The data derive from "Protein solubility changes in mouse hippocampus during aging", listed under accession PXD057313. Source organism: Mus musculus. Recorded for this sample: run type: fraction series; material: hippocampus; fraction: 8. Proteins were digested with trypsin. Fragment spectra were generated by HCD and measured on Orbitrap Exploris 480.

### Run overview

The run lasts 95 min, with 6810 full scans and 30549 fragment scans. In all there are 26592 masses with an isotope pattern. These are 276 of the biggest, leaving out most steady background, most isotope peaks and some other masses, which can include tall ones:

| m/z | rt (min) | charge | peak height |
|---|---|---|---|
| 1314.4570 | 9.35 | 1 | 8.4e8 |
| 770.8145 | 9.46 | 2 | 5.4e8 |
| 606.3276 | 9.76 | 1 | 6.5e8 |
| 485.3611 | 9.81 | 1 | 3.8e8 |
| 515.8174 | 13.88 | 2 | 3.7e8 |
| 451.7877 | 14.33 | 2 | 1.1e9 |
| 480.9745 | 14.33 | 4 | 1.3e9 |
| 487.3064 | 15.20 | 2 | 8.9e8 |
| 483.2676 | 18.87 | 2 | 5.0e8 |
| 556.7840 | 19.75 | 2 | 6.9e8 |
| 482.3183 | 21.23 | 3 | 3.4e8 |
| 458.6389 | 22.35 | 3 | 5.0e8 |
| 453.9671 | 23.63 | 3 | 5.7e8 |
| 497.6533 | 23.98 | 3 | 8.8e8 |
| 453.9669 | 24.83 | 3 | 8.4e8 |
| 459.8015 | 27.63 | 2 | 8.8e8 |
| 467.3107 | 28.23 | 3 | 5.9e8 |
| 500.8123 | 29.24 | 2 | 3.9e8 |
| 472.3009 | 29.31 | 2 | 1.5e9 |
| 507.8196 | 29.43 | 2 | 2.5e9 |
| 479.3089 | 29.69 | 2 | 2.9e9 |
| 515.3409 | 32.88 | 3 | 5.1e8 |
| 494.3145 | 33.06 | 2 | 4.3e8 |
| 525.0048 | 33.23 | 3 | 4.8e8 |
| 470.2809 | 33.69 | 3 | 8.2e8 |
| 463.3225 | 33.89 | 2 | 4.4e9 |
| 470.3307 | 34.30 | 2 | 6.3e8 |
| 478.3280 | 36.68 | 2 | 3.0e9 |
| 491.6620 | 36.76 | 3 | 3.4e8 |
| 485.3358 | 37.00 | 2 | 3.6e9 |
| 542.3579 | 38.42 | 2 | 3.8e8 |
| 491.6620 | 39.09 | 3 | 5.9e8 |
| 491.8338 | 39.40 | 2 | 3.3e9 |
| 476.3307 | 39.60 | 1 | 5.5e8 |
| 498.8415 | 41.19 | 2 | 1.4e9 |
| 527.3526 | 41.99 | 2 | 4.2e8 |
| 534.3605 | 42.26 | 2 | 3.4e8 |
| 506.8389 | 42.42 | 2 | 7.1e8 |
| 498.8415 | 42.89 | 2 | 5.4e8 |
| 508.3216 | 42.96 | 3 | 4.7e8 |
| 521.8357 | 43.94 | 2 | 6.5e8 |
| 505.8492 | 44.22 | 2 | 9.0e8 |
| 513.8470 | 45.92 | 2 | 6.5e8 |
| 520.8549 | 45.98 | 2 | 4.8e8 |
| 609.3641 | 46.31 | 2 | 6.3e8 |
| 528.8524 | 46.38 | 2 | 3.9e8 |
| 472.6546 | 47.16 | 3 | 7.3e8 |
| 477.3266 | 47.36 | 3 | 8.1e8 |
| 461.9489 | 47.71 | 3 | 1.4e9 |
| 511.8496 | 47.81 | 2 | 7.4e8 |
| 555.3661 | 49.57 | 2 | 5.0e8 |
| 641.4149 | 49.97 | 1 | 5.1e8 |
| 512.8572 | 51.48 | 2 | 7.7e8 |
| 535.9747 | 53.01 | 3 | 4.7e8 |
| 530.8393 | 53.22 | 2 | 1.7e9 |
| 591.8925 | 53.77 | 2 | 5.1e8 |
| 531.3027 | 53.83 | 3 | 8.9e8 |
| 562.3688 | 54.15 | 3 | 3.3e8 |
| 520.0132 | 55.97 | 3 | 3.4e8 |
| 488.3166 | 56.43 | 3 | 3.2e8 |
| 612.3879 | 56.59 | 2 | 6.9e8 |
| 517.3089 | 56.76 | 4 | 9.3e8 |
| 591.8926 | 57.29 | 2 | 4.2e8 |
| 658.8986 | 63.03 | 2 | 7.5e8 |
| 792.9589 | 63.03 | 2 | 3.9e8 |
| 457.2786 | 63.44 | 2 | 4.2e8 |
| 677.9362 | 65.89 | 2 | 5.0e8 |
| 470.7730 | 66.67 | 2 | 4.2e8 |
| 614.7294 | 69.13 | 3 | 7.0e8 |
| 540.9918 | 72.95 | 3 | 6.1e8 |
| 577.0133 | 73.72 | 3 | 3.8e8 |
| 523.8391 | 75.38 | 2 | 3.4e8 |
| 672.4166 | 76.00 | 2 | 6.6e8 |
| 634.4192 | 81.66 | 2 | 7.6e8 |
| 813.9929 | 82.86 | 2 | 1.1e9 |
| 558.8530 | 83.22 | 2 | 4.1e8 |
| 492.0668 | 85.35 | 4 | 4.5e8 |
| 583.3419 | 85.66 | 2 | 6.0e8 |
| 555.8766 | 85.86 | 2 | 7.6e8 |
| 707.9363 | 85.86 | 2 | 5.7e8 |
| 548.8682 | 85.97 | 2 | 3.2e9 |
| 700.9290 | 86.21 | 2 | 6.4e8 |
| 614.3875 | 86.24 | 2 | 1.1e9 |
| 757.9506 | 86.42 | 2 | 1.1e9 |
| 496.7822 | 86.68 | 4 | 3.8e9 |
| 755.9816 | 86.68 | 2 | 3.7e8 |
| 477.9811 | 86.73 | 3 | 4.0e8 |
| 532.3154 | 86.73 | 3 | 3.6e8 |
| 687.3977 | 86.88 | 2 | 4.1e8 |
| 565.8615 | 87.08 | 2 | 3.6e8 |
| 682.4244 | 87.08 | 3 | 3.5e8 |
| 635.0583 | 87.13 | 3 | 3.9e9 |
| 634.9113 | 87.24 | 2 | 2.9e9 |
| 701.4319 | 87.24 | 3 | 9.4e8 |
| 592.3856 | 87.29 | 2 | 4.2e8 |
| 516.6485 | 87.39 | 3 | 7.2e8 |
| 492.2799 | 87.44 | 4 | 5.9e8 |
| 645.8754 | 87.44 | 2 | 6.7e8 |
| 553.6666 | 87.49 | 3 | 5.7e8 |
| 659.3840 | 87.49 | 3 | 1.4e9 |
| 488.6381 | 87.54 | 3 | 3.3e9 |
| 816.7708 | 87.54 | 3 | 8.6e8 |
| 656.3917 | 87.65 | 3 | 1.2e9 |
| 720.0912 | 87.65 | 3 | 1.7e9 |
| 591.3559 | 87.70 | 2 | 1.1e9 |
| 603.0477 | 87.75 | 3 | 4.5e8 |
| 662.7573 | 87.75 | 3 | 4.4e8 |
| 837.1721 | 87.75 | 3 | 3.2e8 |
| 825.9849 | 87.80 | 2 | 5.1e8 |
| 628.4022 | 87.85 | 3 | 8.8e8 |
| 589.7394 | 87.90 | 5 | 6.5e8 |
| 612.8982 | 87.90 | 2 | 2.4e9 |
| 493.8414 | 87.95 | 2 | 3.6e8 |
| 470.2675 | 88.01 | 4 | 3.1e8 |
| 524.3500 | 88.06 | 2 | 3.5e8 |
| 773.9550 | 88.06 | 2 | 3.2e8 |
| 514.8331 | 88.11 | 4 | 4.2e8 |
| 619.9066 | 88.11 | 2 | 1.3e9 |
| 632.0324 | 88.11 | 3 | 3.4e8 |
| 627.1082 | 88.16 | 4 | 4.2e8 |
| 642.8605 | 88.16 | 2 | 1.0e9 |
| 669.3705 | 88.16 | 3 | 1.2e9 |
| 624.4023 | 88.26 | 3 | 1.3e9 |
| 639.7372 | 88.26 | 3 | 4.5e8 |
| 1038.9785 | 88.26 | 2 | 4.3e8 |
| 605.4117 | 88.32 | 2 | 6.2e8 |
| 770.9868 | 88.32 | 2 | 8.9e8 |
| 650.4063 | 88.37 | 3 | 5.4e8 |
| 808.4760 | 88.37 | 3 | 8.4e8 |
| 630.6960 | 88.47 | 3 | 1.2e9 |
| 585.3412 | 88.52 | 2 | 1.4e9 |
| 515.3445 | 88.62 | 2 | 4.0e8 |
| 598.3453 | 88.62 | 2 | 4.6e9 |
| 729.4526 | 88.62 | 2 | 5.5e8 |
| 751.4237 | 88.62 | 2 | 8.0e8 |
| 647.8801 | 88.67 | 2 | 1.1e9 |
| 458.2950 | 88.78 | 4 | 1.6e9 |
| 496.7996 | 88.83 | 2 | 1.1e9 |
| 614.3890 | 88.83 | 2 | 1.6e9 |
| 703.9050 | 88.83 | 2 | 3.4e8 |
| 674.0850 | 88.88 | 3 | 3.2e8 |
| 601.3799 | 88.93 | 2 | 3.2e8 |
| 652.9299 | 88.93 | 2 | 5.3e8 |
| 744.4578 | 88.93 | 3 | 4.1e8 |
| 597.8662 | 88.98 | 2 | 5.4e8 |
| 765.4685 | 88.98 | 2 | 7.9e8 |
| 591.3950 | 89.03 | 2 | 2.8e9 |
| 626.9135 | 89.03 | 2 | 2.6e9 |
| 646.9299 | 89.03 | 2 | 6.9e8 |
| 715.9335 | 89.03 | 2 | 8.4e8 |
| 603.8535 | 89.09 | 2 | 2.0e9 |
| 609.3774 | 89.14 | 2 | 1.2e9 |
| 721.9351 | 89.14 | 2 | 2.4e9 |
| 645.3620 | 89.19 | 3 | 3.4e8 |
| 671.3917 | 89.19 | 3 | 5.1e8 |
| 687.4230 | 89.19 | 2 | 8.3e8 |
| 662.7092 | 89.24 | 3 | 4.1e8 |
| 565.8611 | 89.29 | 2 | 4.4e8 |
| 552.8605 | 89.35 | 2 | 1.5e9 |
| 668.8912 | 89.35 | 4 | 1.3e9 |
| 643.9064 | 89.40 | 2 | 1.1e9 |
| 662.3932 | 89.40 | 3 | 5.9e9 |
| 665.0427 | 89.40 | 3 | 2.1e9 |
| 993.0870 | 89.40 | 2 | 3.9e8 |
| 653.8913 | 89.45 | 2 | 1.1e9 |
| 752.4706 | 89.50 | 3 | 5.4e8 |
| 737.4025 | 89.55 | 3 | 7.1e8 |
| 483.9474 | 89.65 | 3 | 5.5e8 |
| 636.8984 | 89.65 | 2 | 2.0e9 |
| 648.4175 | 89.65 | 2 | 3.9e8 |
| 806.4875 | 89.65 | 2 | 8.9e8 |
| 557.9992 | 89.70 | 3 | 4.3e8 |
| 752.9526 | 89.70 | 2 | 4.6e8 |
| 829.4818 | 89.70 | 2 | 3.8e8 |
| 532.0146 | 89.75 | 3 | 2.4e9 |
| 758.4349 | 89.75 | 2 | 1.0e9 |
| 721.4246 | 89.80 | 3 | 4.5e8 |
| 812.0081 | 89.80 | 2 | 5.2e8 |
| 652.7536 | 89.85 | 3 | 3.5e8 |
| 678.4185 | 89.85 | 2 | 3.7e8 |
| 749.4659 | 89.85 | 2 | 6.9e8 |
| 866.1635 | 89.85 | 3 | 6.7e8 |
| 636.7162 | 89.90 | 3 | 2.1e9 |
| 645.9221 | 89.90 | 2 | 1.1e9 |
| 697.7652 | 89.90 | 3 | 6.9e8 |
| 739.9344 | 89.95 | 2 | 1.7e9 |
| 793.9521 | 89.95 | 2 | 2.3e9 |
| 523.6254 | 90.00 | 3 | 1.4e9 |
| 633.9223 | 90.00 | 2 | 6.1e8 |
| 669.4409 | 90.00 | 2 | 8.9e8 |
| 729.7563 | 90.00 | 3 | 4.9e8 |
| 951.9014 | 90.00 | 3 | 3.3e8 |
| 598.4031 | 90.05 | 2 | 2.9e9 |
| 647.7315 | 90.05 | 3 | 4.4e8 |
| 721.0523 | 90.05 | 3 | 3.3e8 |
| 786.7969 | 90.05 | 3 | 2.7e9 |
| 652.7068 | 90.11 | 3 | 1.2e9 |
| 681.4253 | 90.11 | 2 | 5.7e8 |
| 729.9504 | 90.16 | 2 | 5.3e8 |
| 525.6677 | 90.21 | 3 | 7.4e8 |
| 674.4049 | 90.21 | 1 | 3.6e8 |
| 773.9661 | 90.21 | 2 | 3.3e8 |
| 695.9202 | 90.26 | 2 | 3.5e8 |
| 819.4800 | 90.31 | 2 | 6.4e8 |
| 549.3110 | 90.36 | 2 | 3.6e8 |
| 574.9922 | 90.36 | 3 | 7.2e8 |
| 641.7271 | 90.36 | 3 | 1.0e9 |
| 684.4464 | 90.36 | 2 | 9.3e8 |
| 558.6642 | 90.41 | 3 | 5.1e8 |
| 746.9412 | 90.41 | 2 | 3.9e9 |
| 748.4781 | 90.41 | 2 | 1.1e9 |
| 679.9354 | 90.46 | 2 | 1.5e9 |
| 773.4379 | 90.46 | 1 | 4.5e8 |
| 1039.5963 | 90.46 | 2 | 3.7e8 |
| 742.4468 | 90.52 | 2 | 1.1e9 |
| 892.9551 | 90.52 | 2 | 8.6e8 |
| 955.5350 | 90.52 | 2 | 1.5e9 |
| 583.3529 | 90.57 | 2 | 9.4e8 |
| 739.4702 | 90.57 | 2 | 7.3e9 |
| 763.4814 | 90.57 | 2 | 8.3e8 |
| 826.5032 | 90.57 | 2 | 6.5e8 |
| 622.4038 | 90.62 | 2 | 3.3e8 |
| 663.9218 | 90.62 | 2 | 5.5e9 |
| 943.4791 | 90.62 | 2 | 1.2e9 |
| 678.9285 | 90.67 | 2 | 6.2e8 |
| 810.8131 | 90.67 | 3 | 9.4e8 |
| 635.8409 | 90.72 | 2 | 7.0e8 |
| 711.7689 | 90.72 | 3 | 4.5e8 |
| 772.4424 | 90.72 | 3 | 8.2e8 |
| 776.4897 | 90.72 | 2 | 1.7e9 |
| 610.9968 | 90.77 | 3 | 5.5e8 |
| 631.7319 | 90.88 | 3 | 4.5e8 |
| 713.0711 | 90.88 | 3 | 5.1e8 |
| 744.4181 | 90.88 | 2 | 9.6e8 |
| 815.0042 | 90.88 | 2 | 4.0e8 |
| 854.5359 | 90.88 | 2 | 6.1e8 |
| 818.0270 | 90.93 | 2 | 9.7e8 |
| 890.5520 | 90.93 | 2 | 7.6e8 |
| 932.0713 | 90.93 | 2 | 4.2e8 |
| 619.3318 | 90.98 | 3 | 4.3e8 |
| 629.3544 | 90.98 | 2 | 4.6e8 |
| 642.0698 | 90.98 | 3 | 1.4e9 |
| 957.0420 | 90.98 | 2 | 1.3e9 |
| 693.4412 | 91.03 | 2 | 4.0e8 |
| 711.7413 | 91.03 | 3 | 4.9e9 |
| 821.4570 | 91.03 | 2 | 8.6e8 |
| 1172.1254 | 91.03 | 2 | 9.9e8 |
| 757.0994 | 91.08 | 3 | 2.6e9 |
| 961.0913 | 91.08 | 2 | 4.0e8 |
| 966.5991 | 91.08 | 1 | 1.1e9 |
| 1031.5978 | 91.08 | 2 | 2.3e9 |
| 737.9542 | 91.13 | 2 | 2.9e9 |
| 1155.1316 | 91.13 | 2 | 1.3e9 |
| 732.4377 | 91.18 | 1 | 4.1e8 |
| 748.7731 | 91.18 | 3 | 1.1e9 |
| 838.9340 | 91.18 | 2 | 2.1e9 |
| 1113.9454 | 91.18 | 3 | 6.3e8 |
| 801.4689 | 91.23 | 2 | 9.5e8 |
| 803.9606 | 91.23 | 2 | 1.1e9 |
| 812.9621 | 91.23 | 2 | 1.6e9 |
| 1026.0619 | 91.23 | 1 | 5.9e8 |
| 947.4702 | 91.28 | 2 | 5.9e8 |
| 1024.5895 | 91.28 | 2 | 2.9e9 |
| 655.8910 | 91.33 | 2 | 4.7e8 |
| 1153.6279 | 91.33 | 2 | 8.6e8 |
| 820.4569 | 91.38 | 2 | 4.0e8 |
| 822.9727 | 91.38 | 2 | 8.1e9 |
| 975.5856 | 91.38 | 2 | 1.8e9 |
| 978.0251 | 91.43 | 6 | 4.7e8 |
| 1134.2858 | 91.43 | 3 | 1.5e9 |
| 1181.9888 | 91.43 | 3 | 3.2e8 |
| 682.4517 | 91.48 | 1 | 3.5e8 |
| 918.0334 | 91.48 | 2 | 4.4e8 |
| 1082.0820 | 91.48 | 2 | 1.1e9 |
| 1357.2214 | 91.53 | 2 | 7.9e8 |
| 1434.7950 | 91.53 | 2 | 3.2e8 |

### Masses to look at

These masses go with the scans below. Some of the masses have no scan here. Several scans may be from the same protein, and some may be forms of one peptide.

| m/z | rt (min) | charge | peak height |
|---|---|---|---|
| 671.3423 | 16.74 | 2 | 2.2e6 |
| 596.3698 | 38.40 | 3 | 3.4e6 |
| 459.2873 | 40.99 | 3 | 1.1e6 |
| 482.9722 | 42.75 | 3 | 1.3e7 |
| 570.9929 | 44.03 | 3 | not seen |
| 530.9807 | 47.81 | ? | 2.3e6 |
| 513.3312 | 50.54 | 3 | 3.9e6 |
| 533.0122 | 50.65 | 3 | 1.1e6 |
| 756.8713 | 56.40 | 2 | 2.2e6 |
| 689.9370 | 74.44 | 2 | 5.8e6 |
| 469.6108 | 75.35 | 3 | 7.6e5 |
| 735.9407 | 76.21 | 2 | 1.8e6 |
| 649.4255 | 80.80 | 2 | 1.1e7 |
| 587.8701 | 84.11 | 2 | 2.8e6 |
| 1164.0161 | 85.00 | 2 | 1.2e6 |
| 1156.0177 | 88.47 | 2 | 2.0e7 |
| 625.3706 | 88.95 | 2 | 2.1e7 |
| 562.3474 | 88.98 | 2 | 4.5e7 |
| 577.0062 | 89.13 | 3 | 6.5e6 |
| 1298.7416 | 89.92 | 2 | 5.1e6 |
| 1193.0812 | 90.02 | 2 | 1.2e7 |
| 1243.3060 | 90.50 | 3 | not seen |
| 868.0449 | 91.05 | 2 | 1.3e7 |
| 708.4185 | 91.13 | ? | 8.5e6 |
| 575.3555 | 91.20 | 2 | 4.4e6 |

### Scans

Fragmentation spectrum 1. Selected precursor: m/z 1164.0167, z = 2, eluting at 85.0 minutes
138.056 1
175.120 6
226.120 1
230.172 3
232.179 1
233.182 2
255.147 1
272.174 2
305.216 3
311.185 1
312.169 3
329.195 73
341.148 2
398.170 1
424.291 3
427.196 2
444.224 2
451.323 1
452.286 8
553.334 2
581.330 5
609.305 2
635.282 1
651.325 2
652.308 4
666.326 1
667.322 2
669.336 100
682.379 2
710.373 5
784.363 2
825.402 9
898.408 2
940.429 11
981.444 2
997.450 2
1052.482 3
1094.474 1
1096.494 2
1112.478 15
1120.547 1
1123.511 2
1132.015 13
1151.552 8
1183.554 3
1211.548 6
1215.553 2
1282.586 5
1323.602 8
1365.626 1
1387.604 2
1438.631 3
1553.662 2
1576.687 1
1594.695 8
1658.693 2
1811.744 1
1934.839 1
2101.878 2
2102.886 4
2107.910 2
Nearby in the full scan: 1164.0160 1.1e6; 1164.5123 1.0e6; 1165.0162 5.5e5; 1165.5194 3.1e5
Potential peptides:
- (+304.21)-FEEDDGDVAM(+15.99)NDPQDGPR - 99%
Interpreted peaks:
mz,ion
175.120,y1
226.120,PQ internal
255.147,y2-NH3
272.174,y2
305.216,intact tag
311.185,y3-H2O
312.169,y3-NH3
329.195,y3
341.148,DPQ internal
398.170,PQDG internal
424.291,a1
427.196,y4-NH3
444.224,y4
452.286,b1
553.334,a2
581.330,b2
651.325,y6-H2O
652.308,y6-NH3
669.336,y6
682.379,a3
710.373,b3
784.363,y7
825.402,b4
898.408,y8
940.429,b5
981.444,y9-CH4SO
997.450,b6
1052.482,y10-CH4SO
1094.474,b7-H2O
1112.478,b7
1132.015,parent-CH4SO 2+
1151.552,y11-CH4SO
1183.554,a8
1211.548,b8
1215.553,y11
1282.586,b9
1323.602,y13-CH4SO
1365.626,b10-CH4SO
1387.604,y13
1438.631,y14-CH4SO
1553.662,y15-CH4SO
1594.695,b12-CH4SO
1658.693,b12
1811.744,y17-CH4SO
1934.839,b15-CH4SO

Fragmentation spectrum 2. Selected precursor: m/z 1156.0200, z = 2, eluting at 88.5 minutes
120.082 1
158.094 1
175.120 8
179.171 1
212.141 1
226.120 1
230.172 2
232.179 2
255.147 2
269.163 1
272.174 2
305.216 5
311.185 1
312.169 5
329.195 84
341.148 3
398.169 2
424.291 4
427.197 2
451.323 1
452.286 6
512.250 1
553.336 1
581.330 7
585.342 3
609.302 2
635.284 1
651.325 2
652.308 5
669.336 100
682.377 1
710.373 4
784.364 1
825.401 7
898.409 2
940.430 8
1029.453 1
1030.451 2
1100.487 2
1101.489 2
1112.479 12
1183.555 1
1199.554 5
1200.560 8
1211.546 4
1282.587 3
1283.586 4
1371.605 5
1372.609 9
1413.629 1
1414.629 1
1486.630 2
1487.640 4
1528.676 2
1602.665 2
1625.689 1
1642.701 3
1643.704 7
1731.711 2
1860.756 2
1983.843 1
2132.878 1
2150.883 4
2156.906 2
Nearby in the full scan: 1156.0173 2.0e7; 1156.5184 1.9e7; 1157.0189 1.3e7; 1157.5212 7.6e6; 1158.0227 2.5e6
Against scan 1, this peptide measures about 15.99 Da lighter. Shared peaks include that scan's b8, b9, y1, y2, y3, y6, y7 and y8. Shifted by that mass: that scan's b12 to 1642.701, y11 to 1199.554, y13 to 1371.605.
Potential peptides:
- (+304.21)-FEEDDGDVAMNDPQDGPR - 99%
Interpreted peaks:
mz,ion
120.082,imm. F
158.094,y1-NH3
175.120,y1
226.120,PQ internal
255.147,y2-NH3
272.174,y2
305.216,intact tag
311.185,y3-H2O
312.169,y3-NH3
329.195,y3
341.148,DPQ internal
398.169,PQDG internal
424.291,a1
427.197,y4-NH3
452.286,b1
553.336,a2
581.330,b2
651.325,y6-H2O
652.308,y6-NH3
669.336,y6
682.377,a3
710.373,b3
784.364,y7
825.401,b4
898.409,y8
940.430,b5
1029.453,y9
1100.487,y10
1101.489,y10 13C
1112.479,b7
1183.555,a8
1199.554,y11
1211.546,b8
1282.587,b9
1283.586,b9 13C
1371.605,y13
1413.629,b10
1414.629,b10 13C
1486.630,y14
1642.701,b12
1643.704,b12 13C

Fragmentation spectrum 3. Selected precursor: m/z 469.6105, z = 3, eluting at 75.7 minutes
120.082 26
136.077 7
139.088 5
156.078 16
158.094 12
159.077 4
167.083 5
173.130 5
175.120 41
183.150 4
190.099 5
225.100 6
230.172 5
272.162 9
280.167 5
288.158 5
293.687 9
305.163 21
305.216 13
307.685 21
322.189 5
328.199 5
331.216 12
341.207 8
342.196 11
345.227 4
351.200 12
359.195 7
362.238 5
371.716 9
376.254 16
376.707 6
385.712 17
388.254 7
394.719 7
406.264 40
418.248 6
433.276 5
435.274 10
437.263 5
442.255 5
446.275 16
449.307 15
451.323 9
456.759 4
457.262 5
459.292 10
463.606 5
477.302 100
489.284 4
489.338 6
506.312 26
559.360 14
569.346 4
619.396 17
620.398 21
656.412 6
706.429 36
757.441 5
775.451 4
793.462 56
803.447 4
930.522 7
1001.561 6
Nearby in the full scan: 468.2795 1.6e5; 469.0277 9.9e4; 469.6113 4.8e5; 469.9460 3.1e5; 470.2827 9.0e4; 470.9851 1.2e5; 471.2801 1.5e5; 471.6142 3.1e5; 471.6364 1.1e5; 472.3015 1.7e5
Potential peptides:
- (+304.21)-TAHSSLALFR - 99%
Interpreted peaks:
mz,ion
120.082,imm. F
158.094,y1-NH3
175.120,y1
225.100,HS internal
272.162,SLA internal
288.158,SSL internal
305.163,y2-NH3
305.216,intact tag
307.685,b3 2+
322.189,y2
342.196,b4-H2O 2+
351.200,b4 2+
359.195,SSLA internal
385.712,b5-H2O 2+
394.719,b5 2+
406.264,b1
418.248,y3-NH3
435.274,y3
442.255,b6-H2O 2+
449.307,a2
456.759,y8-H2O 2+
459.292,b2-H2O
463.606,parent-H2O 3+
477.302,b2
489.284,y4-NH3
506.312,y4
619.396,y5
706.429,y6
775.451,y7-H2O
793.462,y7
930.522,y8
1001.561,y9

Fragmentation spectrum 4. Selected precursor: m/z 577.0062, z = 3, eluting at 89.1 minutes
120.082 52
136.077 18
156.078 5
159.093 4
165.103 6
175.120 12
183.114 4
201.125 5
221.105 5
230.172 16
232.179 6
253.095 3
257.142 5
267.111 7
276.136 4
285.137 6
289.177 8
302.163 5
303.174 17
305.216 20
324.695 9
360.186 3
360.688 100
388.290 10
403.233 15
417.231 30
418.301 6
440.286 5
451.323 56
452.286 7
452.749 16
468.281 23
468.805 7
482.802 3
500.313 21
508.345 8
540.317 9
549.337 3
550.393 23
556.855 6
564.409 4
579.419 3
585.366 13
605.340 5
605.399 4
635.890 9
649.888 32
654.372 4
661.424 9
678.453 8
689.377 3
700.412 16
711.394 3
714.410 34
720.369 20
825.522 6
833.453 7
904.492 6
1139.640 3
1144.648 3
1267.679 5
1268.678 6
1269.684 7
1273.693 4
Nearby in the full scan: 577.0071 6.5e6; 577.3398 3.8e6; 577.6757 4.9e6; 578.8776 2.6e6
Potential peptides:
- (+304.21)-YHDLAFQVK(+304.21) - 99%
Interpreted peaks:
mz,ion
120.082,imm. F
136.077,imm. Y
253.095,HD internal
276.136,FQ internal
303.174,b2 2+
305.216,intact tag
360.688,b3 2+
417.231,b4 2+
440.286,a1
451.323,y1
452.749,b5 2+
468.281,b1
550.393,y2
605.340,b2
661.424,y3-NH3
678.453,y3
720.369,b3
825.522,y4
833.453,b4
904.492,b5

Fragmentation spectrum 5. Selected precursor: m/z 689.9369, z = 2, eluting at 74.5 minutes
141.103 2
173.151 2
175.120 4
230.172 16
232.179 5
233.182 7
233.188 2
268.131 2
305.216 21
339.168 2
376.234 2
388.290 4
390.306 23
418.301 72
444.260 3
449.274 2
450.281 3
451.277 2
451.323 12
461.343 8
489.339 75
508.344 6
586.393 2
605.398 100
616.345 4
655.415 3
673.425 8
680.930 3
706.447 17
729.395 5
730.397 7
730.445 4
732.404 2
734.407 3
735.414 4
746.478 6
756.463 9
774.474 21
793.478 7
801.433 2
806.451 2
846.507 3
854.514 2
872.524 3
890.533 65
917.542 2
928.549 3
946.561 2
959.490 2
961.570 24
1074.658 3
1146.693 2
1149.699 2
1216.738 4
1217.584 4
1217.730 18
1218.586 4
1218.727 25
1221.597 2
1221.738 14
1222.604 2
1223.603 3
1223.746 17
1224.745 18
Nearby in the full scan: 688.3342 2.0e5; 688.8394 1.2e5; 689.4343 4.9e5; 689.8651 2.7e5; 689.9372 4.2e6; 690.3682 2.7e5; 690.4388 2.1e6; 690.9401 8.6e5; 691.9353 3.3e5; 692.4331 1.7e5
Potential peptides:
- (+304.21)-LAPSTPGK(+304.21) - 99%
Interpreted peaks:
mz,ion
305.216,intact tag
390.306,a1
418.301,b1
451.323,y1
461.343,a2
489.339,b2
508.344,y2
586.393,b3
605.398,y3
655.415,b4-H2O
673.425,b4
680.930,parent-H2O 2+
706.447,y4
746.478,a5
756.463,b5-H2O
774.474,b5
793.478,y5
872.524,y6-H2O
890.533,y6
928.549,b7
961.570,y7

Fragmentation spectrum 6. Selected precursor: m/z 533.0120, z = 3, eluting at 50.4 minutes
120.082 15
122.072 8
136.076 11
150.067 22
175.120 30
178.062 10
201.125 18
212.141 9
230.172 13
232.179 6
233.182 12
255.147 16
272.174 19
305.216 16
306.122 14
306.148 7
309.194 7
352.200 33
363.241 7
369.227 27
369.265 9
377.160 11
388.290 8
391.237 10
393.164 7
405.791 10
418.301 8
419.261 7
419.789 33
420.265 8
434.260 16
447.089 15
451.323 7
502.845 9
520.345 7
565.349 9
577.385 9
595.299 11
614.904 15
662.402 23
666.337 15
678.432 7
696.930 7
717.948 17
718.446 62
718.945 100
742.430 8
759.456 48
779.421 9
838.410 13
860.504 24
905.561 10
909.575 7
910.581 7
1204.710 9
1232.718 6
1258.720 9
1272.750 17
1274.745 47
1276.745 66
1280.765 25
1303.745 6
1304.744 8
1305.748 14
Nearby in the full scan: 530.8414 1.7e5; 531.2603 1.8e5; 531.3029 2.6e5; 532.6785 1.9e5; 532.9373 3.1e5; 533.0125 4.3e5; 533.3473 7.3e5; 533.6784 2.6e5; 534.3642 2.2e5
Potential peptides:
- (+304.21)-K(+304.21)TPPPVPPR - 99%
Interpreted peaks:
mz,ion
175.120,y1
255.147,y2-NH3
272.174,y2
305.216,intact tag
352.200,y3-NH3
369.227,y3
369.265,b1 2+
391.237,PPPV internal
419.789,b2 2+
565.349,y5
614.904,b6 2+
662.402,y6
742.430,y7-NH3
759.456,y7
860.504,y8

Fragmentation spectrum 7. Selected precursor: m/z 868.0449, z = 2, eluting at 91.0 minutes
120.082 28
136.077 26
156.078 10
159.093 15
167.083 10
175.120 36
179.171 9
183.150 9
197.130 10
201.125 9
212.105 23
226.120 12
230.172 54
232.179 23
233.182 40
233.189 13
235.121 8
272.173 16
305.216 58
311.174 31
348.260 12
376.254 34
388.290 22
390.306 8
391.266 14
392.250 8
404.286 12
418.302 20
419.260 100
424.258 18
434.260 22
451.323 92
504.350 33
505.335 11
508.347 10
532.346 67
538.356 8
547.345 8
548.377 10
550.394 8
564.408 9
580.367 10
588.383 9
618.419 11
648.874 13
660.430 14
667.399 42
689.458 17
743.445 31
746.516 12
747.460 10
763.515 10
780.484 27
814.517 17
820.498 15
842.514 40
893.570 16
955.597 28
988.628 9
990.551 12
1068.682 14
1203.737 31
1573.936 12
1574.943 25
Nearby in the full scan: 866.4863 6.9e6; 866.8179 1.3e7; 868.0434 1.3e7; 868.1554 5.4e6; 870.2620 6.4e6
Potential peptides:
- (+304.21)-NLPNVIISEK(+304.21) - 99%
Interpreted peaks:
mz,ion
305.216,intact tag
311.174,PNV internal
391.266,a1
419.260,b1
424.258,LPNV internal
451.323,y1
504.350,a2
532.346,b2
580.367,y2
667.399,y3
743.445,b4
780.484,y4
814.517,a5
842.514,b5
893.570,y5
955.597,b6
1068.682,b7
1203.737,y8

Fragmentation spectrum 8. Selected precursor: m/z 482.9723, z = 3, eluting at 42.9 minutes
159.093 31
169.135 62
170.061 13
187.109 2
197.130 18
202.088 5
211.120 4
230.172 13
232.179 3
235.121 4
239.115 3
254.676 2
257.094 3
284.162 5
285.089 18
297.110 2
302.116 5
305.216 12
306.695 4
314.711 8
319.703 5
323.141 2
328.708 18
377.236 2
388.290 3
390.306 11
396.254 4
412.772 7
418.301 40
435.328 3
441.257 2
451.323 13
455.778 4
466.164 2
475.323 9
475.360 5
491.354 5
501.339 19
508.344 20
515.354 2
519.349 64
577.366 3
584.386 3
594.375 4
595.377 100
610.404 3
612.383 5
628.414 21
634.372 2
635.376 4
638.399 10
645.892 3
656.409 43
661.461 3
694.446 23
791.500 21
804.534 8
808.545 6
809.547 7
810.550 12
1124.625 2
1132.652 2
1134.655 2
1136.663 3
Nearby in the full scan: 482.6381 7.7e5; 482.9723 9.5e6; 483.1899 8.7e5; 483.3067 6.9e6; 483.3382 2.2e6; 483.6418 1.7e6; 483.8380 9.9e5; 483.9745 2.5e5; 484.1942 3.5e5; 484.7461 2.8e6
Potential peptides:
- (+304.21)-ITHPVSGK(+304.21) - 99%
Interpreted peaks:
mz,ion
169.135,PV-CO internal
187.109,VS internal
197.130,PV internal
211.120,TH-CO internal
235.121,HP internal
239.115,TH internal
254.676,y2 2+
284.162,PVS internal
305.216,intact tag
319.703,b3-H2O 2+
328.708,b3 2+
377.236,b4 2+
390.306,a1
396.254,y5 2+
418.301,b1
451.323,y1
455.778,y6-H2O 2+
491.354,a2
501.339,b2-H2O
508.344,y2
519.349,b2
577.366,y3-H2O
595.377,y3
628.414,a3
638.399,b3-H2O
656.409,b3
694.446,y4
791.500,y5

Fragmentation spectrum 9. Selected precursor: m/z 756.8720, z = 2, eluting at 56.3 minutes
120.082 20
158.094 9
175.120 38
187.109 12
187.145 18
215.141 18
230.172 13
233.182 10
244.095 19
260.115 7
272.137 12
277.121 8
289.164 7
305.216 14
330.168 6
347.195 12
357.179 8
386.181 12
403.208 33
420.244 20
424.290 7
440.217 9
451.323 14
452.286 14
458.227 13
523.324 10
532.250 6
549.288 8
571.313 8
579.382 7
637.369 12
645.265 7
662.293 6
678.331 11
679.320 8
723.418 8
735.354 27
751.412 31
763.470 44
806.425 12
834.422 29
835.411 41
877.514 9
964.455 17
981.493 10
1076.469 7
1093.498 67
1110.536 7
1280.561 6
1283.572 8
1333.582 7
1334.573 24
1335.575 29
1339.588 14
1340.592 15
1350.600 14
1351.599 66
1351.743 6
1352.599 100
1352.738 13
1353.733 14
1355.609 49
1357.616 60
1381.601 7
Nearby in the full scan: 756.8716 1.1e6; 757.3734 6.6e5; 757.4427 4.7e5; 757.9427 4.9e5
Potential peptides:
- (+304.21)-DEEGVFENNR - 99%
Interpreted peaks:
mz,ion
120.082,imm. F
158.094,y1-NH3
175.120,y1
272.137,y2-NH3
289.164,y2
305.216,intact tag
386.181,y3-NH3
403.208,y3
420.244,b1
532.250,y4
549.288,b2
662.293,y5-NH3
678.331,b3
679.320,y5
735.354,b4
806.425,a5
834.422,b5
835.411,y7
964.455,y8
981.493,b6
1076.469,y9-NH3
1093.498,y9
1110.536,b7
Probable second peptide in the scan: (+304.21)-FANNPSQK(+304.21) (2+, m/z 757.44): y1 451.323, b2 523.324, y2 579.382, b3 637.369, b4 751.412, y4 763.470, y5 877.514

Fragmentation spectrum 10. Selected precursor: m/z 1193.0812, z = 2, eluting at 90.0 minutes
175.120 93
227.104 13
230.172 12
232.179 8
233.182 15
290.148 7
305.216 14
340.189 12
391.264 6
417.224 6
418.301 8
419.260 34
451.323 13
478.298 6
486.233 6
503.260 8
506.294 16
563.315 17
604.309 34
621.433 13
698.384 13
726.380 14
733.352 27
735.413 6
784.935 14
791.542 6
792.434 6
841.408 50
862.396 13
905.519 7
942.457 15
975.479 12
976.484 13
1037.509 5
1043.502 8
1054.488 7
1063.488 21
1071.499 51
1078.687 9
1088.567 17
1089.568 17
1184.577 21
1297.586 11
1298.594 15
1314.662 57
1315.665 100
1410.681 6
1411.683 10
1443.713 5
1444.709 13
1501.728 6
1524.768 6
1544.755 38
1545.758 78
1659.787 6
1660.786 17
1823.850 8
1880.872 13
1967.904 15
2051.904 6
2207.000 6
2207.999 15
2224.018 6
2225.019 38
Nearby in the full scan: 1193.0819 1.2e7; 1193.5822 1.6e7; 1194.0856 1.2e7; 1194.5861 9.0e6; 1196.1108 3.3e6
Potential peptides:
- (+304.21)-NSGYDTEPEIIEETNVDR - 99%
Interpreted peaks:
mz,ion
175.120,y1
227.104,EP internal
290.148,y2
305.216,intact tag
340.189,PEI internal
391.264,a1
419.260,b1
478.298,a2
486.233,y4-NH3
503.260,y4
506.294,b2
563.315,b3
604.309,y5
698.384,a4
726.380,b4
733.352,y6
841.408,b5
862.396,y7
942.457,b6
975.479,y8
976.484,y8 13C
1043.502,a7
1071.499,b7
1088.567,y9
1089.568,y9 13C
1184.577,parent-NH3 2+
1297.586,b9
1298.594,b9 13C
1314.662,y11
1410.681,b10
1411.683,b10 13C
1443.713,y12
1544.755,y13
1659.787,y14

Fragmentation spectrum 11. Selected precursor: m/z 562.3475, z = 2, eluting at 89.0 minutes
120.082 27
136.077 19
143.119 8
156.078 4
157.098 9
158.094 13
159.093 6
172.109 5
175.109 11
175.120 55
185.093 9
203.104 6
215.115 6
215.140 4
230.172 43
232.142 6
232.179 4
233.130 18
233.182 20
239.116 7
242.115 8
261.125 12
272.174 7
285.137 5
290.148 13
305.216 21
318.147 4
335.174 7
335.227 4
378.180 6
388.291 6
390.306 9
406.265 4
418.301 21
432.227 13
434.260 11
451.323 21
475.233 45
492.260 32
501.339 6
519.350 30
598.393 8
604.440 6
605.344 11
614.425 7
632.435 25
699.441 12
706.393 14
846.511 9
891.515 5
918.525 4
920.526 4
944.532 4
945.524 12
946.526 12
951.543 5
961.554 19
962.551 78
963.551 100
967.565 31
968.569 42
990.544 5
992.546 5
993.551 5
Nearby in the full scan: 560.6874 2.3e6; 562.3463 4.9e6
Potential peptides:
- (+304.21)-ITIPYGR - 98%
Interpreted peaks:
mz,ion
136.077,imm. Y
158.094,y1-NH3
175.120,y1
215.115,y2-NH3
232.142,y2
305.216,intact tag
318.147,PYG internal
378.180,y3-NH3
390.306,a1
418.301,b1
475.233,y4-NH3
492.260,y4
501.339,b2-H2O
519.350,b2
604.440,a3
605.344,y5
614.425,b3-H2O
632.435,b3
706.393,y6

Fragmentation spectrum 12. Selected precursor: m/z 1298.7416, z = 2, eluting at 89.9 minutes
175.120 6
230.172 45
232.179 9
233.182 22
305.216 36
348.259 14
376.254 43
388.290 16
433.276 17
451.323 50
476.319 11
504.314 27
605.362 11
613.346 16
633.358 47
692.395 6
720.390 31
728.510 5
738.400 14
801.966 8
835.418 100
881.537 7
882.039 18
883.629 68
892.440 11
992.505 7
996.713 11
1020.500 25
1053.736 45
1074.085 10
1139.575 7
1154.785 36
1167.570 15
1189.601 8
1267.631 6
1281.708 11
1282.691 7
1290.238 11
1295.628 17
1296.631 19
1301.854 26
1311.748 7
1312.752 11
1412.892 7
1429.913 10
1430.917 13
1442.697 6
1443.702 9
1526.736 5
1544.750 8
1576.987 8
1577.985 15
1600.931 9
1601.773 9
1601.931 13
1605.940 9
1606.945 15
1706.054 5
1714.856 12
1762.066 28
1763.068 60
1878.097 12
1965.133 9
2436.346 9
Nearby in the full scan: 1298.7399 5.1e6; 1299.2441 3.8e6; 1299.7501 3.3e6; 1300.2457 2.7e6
Potential peptides:
- (+304.21)-AGAESDGQFQFTGIK(+304.21)K(+304.21) - 99%
Interpreted peaks:
mz,ion
305.216,intact tag
348.259,a1
376.254,b1
433.276,b2
451.323,y1
476.319,a3
504.314,b3
605.362,a4
633.358,b4
692.395,a5
720.390,b5
835.418,b6
881.537,y10 2+
883.629,y2
892.440,b7
992.505,a8
996.713,y3
1020.500,b8
1053.736,y4
1074.085,y14-NH3 2+
1139.575,a9
1154.785,y5
1167.570,b9
1267.631,a10
1290.238,parent-NH3 2+
1295.628,b10
1296.631,b10 13C
1301.854,y6
1412.892,y7-NH3
1429.913,y7
1430.917,y7 13C
1442.697,b11
1443.702,b11 13C
1576.987,y8
1762.066,y10

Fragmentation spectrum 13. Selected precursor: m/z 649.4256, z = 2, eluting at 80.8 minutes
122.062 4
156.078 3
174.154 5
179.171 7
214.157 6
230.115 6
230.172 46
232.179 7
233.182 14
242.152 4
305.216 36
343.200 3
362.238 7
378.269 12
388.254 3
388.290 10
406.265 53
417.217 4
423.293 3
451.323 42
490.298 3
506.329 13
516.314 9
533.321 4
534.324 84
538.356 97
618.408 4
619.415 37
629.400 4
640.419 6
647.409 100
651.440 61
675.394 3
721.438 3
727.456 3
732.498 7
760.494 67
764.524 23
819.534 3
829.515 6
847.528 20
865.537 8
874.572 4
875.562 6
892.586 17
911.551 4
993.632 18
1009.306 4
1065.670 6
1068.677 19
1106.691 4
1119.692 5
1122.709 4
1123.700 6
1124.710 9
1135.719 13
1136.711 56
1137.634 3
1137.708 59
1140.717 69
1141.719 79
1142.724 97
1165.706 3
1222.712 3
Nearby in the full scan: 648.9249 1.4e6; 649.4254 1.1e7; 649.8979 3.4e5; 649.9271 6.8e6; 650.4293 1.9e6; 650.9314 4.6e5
Potential peptides:
- (+304.21)-GATLLSK(+304.21) - 95%
Interpreted peaks:
mz,ion
305.216,intact tag
362.238,b1
451.323,y1
506.329,a3
516.314,b3-H2O
534.324,b3
538.356,y2
619.415,a4
629.400,b4-H2O
640.419,parent-H2O 2+
647.409,b4
651.440,y3
732.498,a5
760.494,b5
764.524,y4
819.534,a6
829.515,b6-H2O
847.528,b6

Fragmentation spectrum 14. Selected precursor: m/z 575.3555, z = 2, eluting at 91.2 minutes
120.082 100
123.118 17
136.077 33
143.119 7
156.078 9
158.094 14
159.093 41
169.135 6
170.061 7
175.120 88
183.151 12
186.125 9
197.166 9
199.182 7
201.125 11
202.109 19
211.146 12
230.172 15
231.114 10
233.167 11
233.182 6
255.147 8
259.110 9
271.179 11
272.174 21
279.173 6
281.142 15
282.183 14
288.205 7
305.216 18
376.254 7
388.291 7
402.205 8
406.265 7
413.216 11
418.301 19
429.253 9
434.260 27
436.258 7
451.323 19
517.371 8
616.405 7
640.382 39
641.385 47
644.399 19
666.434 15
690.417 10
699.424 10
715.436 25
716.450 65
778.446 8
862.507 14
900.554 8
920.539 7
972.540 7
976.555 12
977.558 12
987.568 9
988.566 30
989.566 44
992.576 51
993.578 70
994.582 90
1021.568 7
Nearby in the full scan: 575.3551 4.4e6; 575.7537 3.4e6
Potential peptides:
- (+304.21)-EPLAFLR - 98%
Interpreted peaks:
mz,ion
120.082,imm. F
158.094,y1-NH3
175.120,y1
271.179,y2-NH3
282.183,PLA internal
288.205,y2
305.216,intact tag
406.265,a1
429.253,PLAF internal
434.260,b1
616.405,a3
644.399,b3
699.424,y6-NH3
715.436,b4
716.450,y6
862.507,b5

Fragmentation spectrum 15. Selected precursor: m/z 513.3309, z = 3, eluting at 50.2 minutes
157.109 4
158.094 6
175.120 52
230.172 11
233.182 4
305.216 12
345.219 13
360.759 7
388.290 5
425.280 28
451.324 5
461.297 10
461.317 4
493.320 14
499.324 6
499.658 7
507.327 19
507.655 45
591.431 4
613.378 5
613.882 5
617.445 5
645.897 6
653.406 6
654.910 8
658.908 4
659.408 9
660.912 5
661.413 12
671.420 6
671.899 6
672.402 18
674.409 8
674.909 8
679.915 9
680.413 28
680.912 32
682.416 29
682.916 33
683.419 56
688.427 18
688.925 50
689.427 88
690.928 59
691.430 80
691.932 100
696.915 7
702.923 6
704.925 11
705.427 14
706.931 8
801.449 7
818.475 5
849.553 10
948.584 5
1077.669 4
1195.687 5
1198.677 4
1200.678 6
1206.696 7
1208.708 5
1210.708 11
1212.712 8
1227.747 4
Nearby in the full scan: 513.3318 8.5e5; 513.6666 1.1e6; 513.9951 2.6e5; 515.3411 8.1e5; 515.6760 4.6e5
Potential peptides:
- (+304.21)-RLDELK(+304.21)R - 80%
- anything else - 20%
Interpreted peaks:
mz,ion
157.109,y1-H2O
158.094,y1-NH3
175.120,y1
305.216,intact tag
345.219,b3 2+
360.759,y3 2+
425.280,y4 2+
461.317,b1
507.327,parent-H2O 3+
507.655,parent-NH3 3+
671.420,b3-H2O
672.402,b3-NH3
689.427,b3
801.449,b4-NH3
818.475,b4
849.553,y4
1077.669,y6

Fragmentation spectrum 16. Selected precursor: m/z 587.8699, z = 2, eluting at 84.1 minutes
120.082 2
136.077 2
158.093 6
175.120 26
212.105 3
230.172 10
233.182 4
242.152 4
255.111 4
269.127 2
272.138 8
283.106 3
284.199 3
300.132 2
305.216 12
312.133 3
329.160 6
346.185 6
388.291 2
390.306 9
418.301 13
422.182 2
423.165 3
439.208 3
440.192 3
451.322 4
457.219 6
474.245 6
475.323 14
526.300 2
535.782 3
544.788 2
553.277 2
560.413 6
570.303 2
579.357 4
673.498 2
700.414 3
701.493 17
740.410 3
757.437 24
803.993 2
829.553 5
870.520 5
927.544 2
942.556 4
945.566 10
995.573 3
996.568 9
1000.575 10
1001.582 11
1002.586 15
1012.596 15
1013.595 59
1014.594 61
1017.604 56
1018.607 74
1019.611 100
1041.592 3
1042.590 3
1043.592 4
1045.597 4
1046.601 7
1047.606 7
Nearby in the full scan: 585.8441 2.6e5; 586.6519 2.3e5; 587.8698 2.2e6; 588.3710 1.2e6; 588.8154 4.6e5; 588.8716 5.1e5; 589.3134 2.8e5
Potential peptides:
- (+304.21)-IGLIQGNR - 99%
Interpreted peaks:
mz,ion
158.093,y1-NH3
175.120,y1
272.138,y2-NH3
284.199,GLI internal
300.132,QGN internal
305.216,intact tag
329.160,y3-NH3
346.185,y3
390.306,a1
418.301,b1
457.219,y4-NH3
474.245,y4
475.323,b2
560.413,a3
570.303,y5-NH3
579.357,parent-NH3 2+
673.498,a4
700.414,y6
701.493,b4
740.410,y7-NH3
757.437,y7
829.553,b5

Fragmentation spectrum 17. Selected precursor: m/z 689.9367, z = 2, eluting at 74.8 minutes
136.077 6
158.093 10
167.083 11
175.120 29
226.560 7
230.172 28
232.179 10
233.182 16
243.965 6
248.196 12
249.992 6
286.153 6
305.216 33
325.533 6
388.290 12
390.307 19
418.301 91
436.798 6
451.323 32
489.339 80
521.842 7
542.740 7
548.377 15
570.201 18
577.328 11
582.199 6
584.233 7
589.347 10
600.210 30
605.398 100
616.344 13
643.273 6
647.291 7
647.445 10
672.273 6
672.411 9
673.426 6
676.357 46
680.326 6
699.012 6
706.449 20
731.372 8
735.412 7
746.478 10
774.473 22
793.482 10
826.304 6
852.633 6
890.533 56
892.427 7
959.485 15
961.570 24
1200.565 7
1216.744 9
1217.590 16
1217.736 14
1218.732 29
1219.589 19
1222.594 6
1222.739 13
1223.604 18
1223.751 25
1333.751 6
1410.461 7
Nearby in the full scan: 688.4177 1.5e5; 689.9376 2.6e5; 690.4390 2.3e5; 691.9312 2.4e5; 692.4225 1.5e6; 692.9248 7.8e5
Same precursor as scan 5 and at about the same time. The peaks in common include scan 5's b4, b5, y1, y3, y4, y5, y6 and y7.
Potential peptides:
- (+304.21)-LAPSTPGK(+304.21) - 99%
Interpreted peaks:
mz,ion
305.216,intact tag
390.307,a1
418.301,b1
451.323,y1
489.339,b2
605.398,y3
673.426,b4
706.449,y4
746.478,a5
774.473,b5
793.482,y5
890.533,y6
961.570,y7

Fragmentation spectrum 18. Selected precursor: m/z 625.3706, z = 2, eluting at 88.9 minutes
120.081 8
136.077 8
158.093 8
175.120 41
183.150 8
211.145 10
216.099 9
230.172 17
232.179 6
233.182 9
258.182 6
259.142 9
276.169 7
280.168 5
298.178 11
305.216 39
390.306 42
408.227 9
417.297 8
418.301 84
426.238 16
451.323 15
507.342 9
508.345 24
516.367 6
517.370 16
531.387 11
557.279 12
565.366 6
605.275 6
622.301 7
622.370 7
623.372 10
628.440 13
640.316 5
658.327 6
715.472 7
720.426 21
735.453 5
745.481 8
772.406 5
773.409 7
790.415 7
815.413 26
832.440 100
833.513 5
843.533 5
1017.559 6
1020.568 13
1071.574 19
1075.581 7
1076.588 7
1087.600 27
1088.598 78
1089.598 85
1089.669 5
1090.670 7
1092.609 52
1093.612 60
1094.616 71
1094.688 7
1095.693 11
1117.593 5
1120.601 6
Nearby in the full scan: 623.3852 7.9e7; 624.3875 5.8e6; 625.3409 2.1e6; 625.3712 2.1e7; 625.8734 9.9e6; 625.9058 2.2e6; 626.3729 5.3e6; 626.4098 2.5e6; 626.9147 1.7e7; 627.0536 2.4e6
Potential peptides:
- (+304.21)-IPLSQMTR - 99%
Interpreted peaks:
mz,ion
158.093,y1-NH3
175.120,y1
259.142,y2-NH3
276.169,y2
280.168,PLS-H2O internal
298.178,PLS internal
305.216,intact tag
390.306,a1
418.301,b1
426.238,PLSQ internal
557.279,PLSQM internal
605.275,y5-NH3
622.301,y5
628.440,b3
658.327,PLSQMT internal
715.472,b4
815.413,y7-NH3
832.440,y7
843.533,b5

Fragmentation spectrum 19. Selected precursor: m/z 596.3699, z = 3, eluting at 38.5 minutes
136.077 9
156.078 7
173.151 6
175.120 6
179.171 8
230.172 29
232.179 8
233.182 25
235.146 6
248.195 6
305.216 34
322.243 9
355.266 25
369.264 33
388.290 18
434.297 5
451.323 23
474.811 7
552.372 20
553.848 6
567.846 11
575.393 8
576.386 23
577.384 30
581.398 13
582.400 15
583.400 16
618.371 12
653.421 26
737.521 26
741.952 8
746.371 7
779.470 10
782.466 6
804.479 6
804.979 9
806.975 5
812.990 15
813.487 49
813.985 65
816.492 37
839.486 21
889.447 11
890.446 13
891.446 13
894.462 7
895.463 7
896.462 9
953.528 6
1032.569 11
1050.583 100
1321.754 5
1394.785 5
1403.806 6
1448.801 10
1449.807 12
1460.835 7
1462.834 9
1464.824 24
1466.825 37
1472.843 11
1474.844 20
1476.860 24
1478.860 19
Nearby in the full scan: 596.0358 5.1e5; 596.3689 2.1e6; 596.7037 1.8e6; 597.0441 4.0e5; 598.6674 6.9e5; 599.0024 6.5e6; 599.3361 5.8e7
Potential peptides:
- (+304.21)-K(+304.21)PNGETTK(+304.21) - 99%
Interpreted peaks:
mz,ion
305.216,intact tag
369.264,b1 2+
434.297,y1-NH3
451.323,y1
474.811,b3 2+
552.372,y2
567.846,b5 2+
618.371,b6 2+
653.421,y3
737.521,b1
782.466,y4
839.486,y5
953.528,y6
1032.569,y7-H2O
1050.583,y7

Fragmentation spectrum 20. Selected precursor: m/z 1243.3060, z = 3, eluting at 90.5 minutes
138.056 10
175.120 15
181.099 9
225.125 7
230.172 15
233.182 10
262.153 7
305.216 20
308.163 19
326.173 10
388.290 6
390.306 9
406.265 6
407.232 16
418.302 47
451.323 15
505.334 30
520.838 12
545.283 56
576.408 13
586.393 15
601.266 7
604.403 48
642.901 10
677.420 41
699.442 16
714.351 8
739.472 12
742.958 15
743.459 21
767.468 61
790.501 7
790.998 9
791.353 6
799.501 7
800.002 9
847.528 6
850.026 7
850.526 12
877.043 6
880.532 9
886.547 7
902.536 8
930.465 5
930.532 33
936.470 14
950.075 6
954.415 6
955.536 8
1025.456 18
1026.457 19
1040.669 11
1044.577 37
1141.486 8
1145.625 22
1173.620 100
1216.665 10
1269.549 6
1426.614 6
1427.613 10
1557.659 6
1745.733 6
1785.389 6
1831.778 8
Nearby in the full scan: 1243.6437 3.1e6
Potential peptides:
- (+304.21)-TTTK(+304.21)PFISITAQSSTESAQDAYMDGQGQR - 90%
Interpreted peaks:
mz,ion
175.120,y1
305.216,intact tag
406.265,b1
520.838,b4 2+
545.283,y5
642.901,b6 2+
699.442,b7 2+
742.958,b8 2+
743.459,b8 2+ 13C
790.501,b9-H2O 2+
790.998,b9-H2O 2+ 13C
791.353,y7
799.501,b9 2+
800.002,b9 2+ 13C
850.026,b10 2+
850.526,b10 2+ 13C
954.415,y8
1025.456,y9
1026.457,y9 13C
1040.669,b4
1426.614,y13
1427.613,y13 13C

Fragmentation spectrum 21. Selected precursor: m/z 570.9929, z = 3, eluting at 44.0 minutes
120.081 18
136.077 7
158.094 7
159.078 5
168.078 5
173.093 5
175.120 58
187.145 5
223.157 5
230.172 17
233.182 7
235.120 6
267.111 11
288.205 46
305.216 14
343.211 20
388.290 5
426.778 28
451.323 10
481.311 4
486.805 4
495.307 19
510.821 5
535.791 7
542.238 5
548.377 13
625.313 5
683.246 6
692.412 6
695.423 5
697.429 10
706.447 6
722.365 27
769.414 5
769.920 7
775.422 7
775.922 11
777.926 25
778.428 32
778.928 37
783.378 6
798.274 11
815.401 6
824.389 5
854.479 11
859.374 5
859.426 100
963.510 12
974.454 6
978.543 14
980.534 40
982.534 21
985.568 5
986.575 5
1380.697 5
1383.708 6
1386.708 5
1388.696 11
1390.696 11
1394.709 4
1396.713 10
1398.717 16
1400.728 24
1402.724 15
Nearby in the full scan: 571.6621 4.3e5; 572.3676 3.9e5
Potential peptides:
- (+304.21)-K(+304.21)DHPYTWR - 95%
Interpreted peaks:
mz,ion
136.077,imm. Y
158.094,y1-NH3
175.120,y1
305.216,intact tag
426.778,b2 2+
495.307,b3 2+
625.313,y4
722.365,y5
859.426,y6
974.454,y7

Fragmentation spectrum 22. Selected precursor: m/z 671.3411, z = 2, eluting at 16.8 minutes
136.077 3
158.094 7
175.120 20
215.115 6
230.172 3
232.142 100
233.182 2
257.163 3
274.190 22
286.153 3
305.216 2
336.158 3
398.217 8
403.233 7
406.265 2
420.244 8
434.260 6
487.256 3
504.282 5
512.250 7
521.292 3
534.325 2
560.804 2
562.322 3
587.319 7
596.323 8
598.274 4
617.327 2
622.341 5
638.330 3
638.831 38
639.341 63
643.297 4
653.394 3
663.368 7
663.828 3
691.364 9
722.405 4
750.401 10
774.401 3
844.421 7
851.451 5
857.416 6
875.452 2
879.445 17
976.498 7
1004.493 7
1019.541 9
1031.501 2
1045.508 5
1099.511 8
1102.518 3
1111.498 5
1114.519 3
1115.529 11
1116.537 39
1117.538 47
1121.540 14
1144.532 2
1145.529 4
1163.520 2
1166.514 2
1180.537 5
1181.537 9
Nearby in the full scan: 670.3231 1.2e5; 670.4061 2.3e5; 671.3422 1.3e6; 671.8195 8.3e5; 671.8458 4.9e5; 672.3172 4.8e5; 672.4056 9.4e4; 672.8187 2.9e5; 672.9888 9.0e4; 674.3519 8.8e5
Potential peptides:
- (+304.21)-EQEM(+15.99)TEVR - 99%
Interpreted peaks:
mz,ion
158.094,y1-NH3
175.120,y1
257.163,y2-NH3
274.190,y2
305.216,intact tag
403.233,y3
406.265,a1
434.260,b1
487.256,y4-NH3
504.282,y4
534.325,a2
562.322,b2
587.319,y5-CH4SO
639.341,parent-CH4SO 2+
663.368,a3
691.364,b3
774.401,b4-CH4SO
844.421,y7-CH4SO
875.452,b5-CH4SO
1004.493,b6-CH4SO

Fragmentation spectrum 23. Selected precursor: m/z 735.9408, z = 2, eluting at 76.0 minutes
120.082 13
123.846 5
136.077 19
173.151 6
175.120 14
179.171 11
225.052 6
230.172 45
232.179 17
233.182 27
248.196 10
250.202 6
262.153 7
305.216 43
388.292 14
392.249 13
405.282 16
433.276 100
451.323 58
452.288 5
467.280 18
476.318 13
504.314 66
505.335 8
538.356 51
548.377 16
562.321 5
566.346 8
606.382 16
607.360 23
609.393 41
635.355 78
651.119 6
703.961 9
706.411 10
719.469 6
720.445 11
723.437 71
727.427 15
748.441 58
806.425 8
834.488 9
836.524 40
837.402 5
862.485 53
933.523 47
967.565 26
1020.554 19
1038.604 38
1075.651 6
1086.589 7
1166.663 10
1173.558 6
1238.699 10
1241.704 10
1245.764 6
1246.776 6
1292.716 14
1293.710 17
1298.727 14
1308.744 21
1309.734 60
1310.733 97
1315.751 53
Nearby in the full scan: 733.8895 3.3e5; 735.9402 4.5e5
Potential peptides:
- (+304.21)-QAMLNASK(+304.21) - 99%
Interpreted peaks:
mz,ion
305.216,intact tag
405.282,a1
433.276,b1
451.323,y1
476.318,a2
504.314,b2
538.356,y2
607.360,a3
609.393,y3
635.355,b3
706.411,y4-NH3
720.445,a4
723.437,y4
727.427,parent-NH3 2+
748.441,b4
834.488,a5
836.524,y5
862.485,b5
933.523,b6
967.565,y6
1020.554,b7
1038.604,y7

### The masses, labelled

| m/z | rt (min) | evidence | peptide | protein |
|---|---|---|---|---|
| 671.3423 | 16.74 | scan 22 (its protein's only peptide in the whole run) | (+304.21)-EQEM(+15.99)TEVR | Lmnb2 (rests on one peptide) |
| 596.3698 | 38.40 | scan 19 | (+304.21)-K(+304.21)PNGETTK(+304.21) | Slc8a1 |
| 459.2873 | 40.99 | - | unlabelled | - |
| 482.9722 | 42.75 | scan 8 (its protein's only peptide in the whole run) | (+304.21)-ITHPVSGK(+304.21) | Nudt9 (rests on one peptide) |
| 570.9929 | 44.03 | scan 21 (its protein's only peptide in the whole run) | (+304.21)-K(+304.21)DHPYTWR | Ppme1 (rests on one peptide) |
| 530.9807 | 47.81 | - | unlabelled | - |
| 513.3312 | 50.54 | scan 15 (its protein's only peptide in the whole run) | (+304.21)-RLDELK(+304.21)R (uncertain) | Nucb2 (or a close relative), if the peptide is right (rests on one peptide) |
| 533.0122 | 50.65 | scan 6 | (+304.21)-K(+304.21)TPPPVPPR | Dlgap1 (or a close relative) |
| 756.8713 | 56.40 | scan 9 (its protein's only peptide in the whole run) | (+304.21)-DEEGVFENNR | Frrs1l (rests on one peptide) |
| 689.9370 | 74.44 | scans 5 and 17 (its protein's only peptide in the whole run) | (+304.21)-LAPSTPGK(+304.21) | Epb41l1 (rests on one peptide) |
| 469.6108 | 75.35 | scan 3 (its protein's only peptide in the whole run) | (+304.21)-TAHSSLALFR | Spryd4 (rests on one peptide) |
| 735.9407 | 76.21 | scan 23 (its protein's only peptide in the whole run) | (+304.21)-QAMLNASK(+304.21) | Arhgef4 (rests on one peptide) |
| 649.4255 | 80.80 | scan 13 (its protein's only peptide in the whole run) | (+304.21)-GATLLSK(+304.21) | Fam47e (rests on one peptide) |
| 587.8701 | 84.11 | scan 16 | (+304.21)-IGLIQGNR | Pfkm |
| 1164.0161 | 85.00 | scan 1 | (+304.21)-FEEDDGDVAM(+15.99)NDPQDGPR | Nxf1 |
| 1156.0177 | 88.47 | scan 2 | (+304.21)-FEEDDGDVAMNDPQDGPR | Nxf1 |
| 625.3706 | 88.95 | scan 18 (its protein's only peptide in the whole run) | (+304.21)-IPLSQMTR | Selenom (rests on one peptide) |
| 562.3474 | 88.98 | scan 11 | (+304.21)-ITIPYGR | Nxf1 |
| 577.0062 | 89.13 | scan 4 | (+304.21)-YHDLAFQVK(+304.21) | Cic |
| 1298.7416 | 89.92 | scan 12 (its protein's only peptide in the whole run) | (+304.21)-AGAESDGQFQFTGIK(+304.21)K(+304.21) | Atp5mk (rests on one peptide) |
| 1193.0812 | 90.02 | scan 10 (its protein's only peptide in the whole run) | (+304.21)-NSGYDTEPEIIEETNVDR | RIKEN cDNA D430041D05 gene (A0A2R8VKG2) (rests on one peptide) |
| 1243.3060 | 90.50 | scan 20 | (+304.21)-TTTK(+304.21)PFISITAQSSTESAQDAYMDGQGQR | Dlgap1 |
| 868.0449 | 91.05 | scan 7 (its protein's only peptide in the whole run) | (+304.21)-NLPNVIISEK(+304.21) | Utp14a (or a close relative) (rests on one peptide) |
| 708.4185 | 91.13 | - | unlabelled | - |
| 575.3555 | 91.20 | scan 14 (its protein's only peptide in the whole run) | (+304.21)-EPLAFLR | Synpr (rests on one peptide) |

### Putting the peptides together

- Scans 1, 2 and 11: 2 peptides of Nuclear RNA export factor 1 (Nxf1, Q99JX7). These scans cover residues 51-68 and 121-127 of its 618 residues.
- Scans 6 and 20: 2 peptides of Disks large-associated protein 1 (Dlgap1, Q9D415). These scans cover residues 556-593 of its 992 residues. 1 of the peptides could also come from a close relative.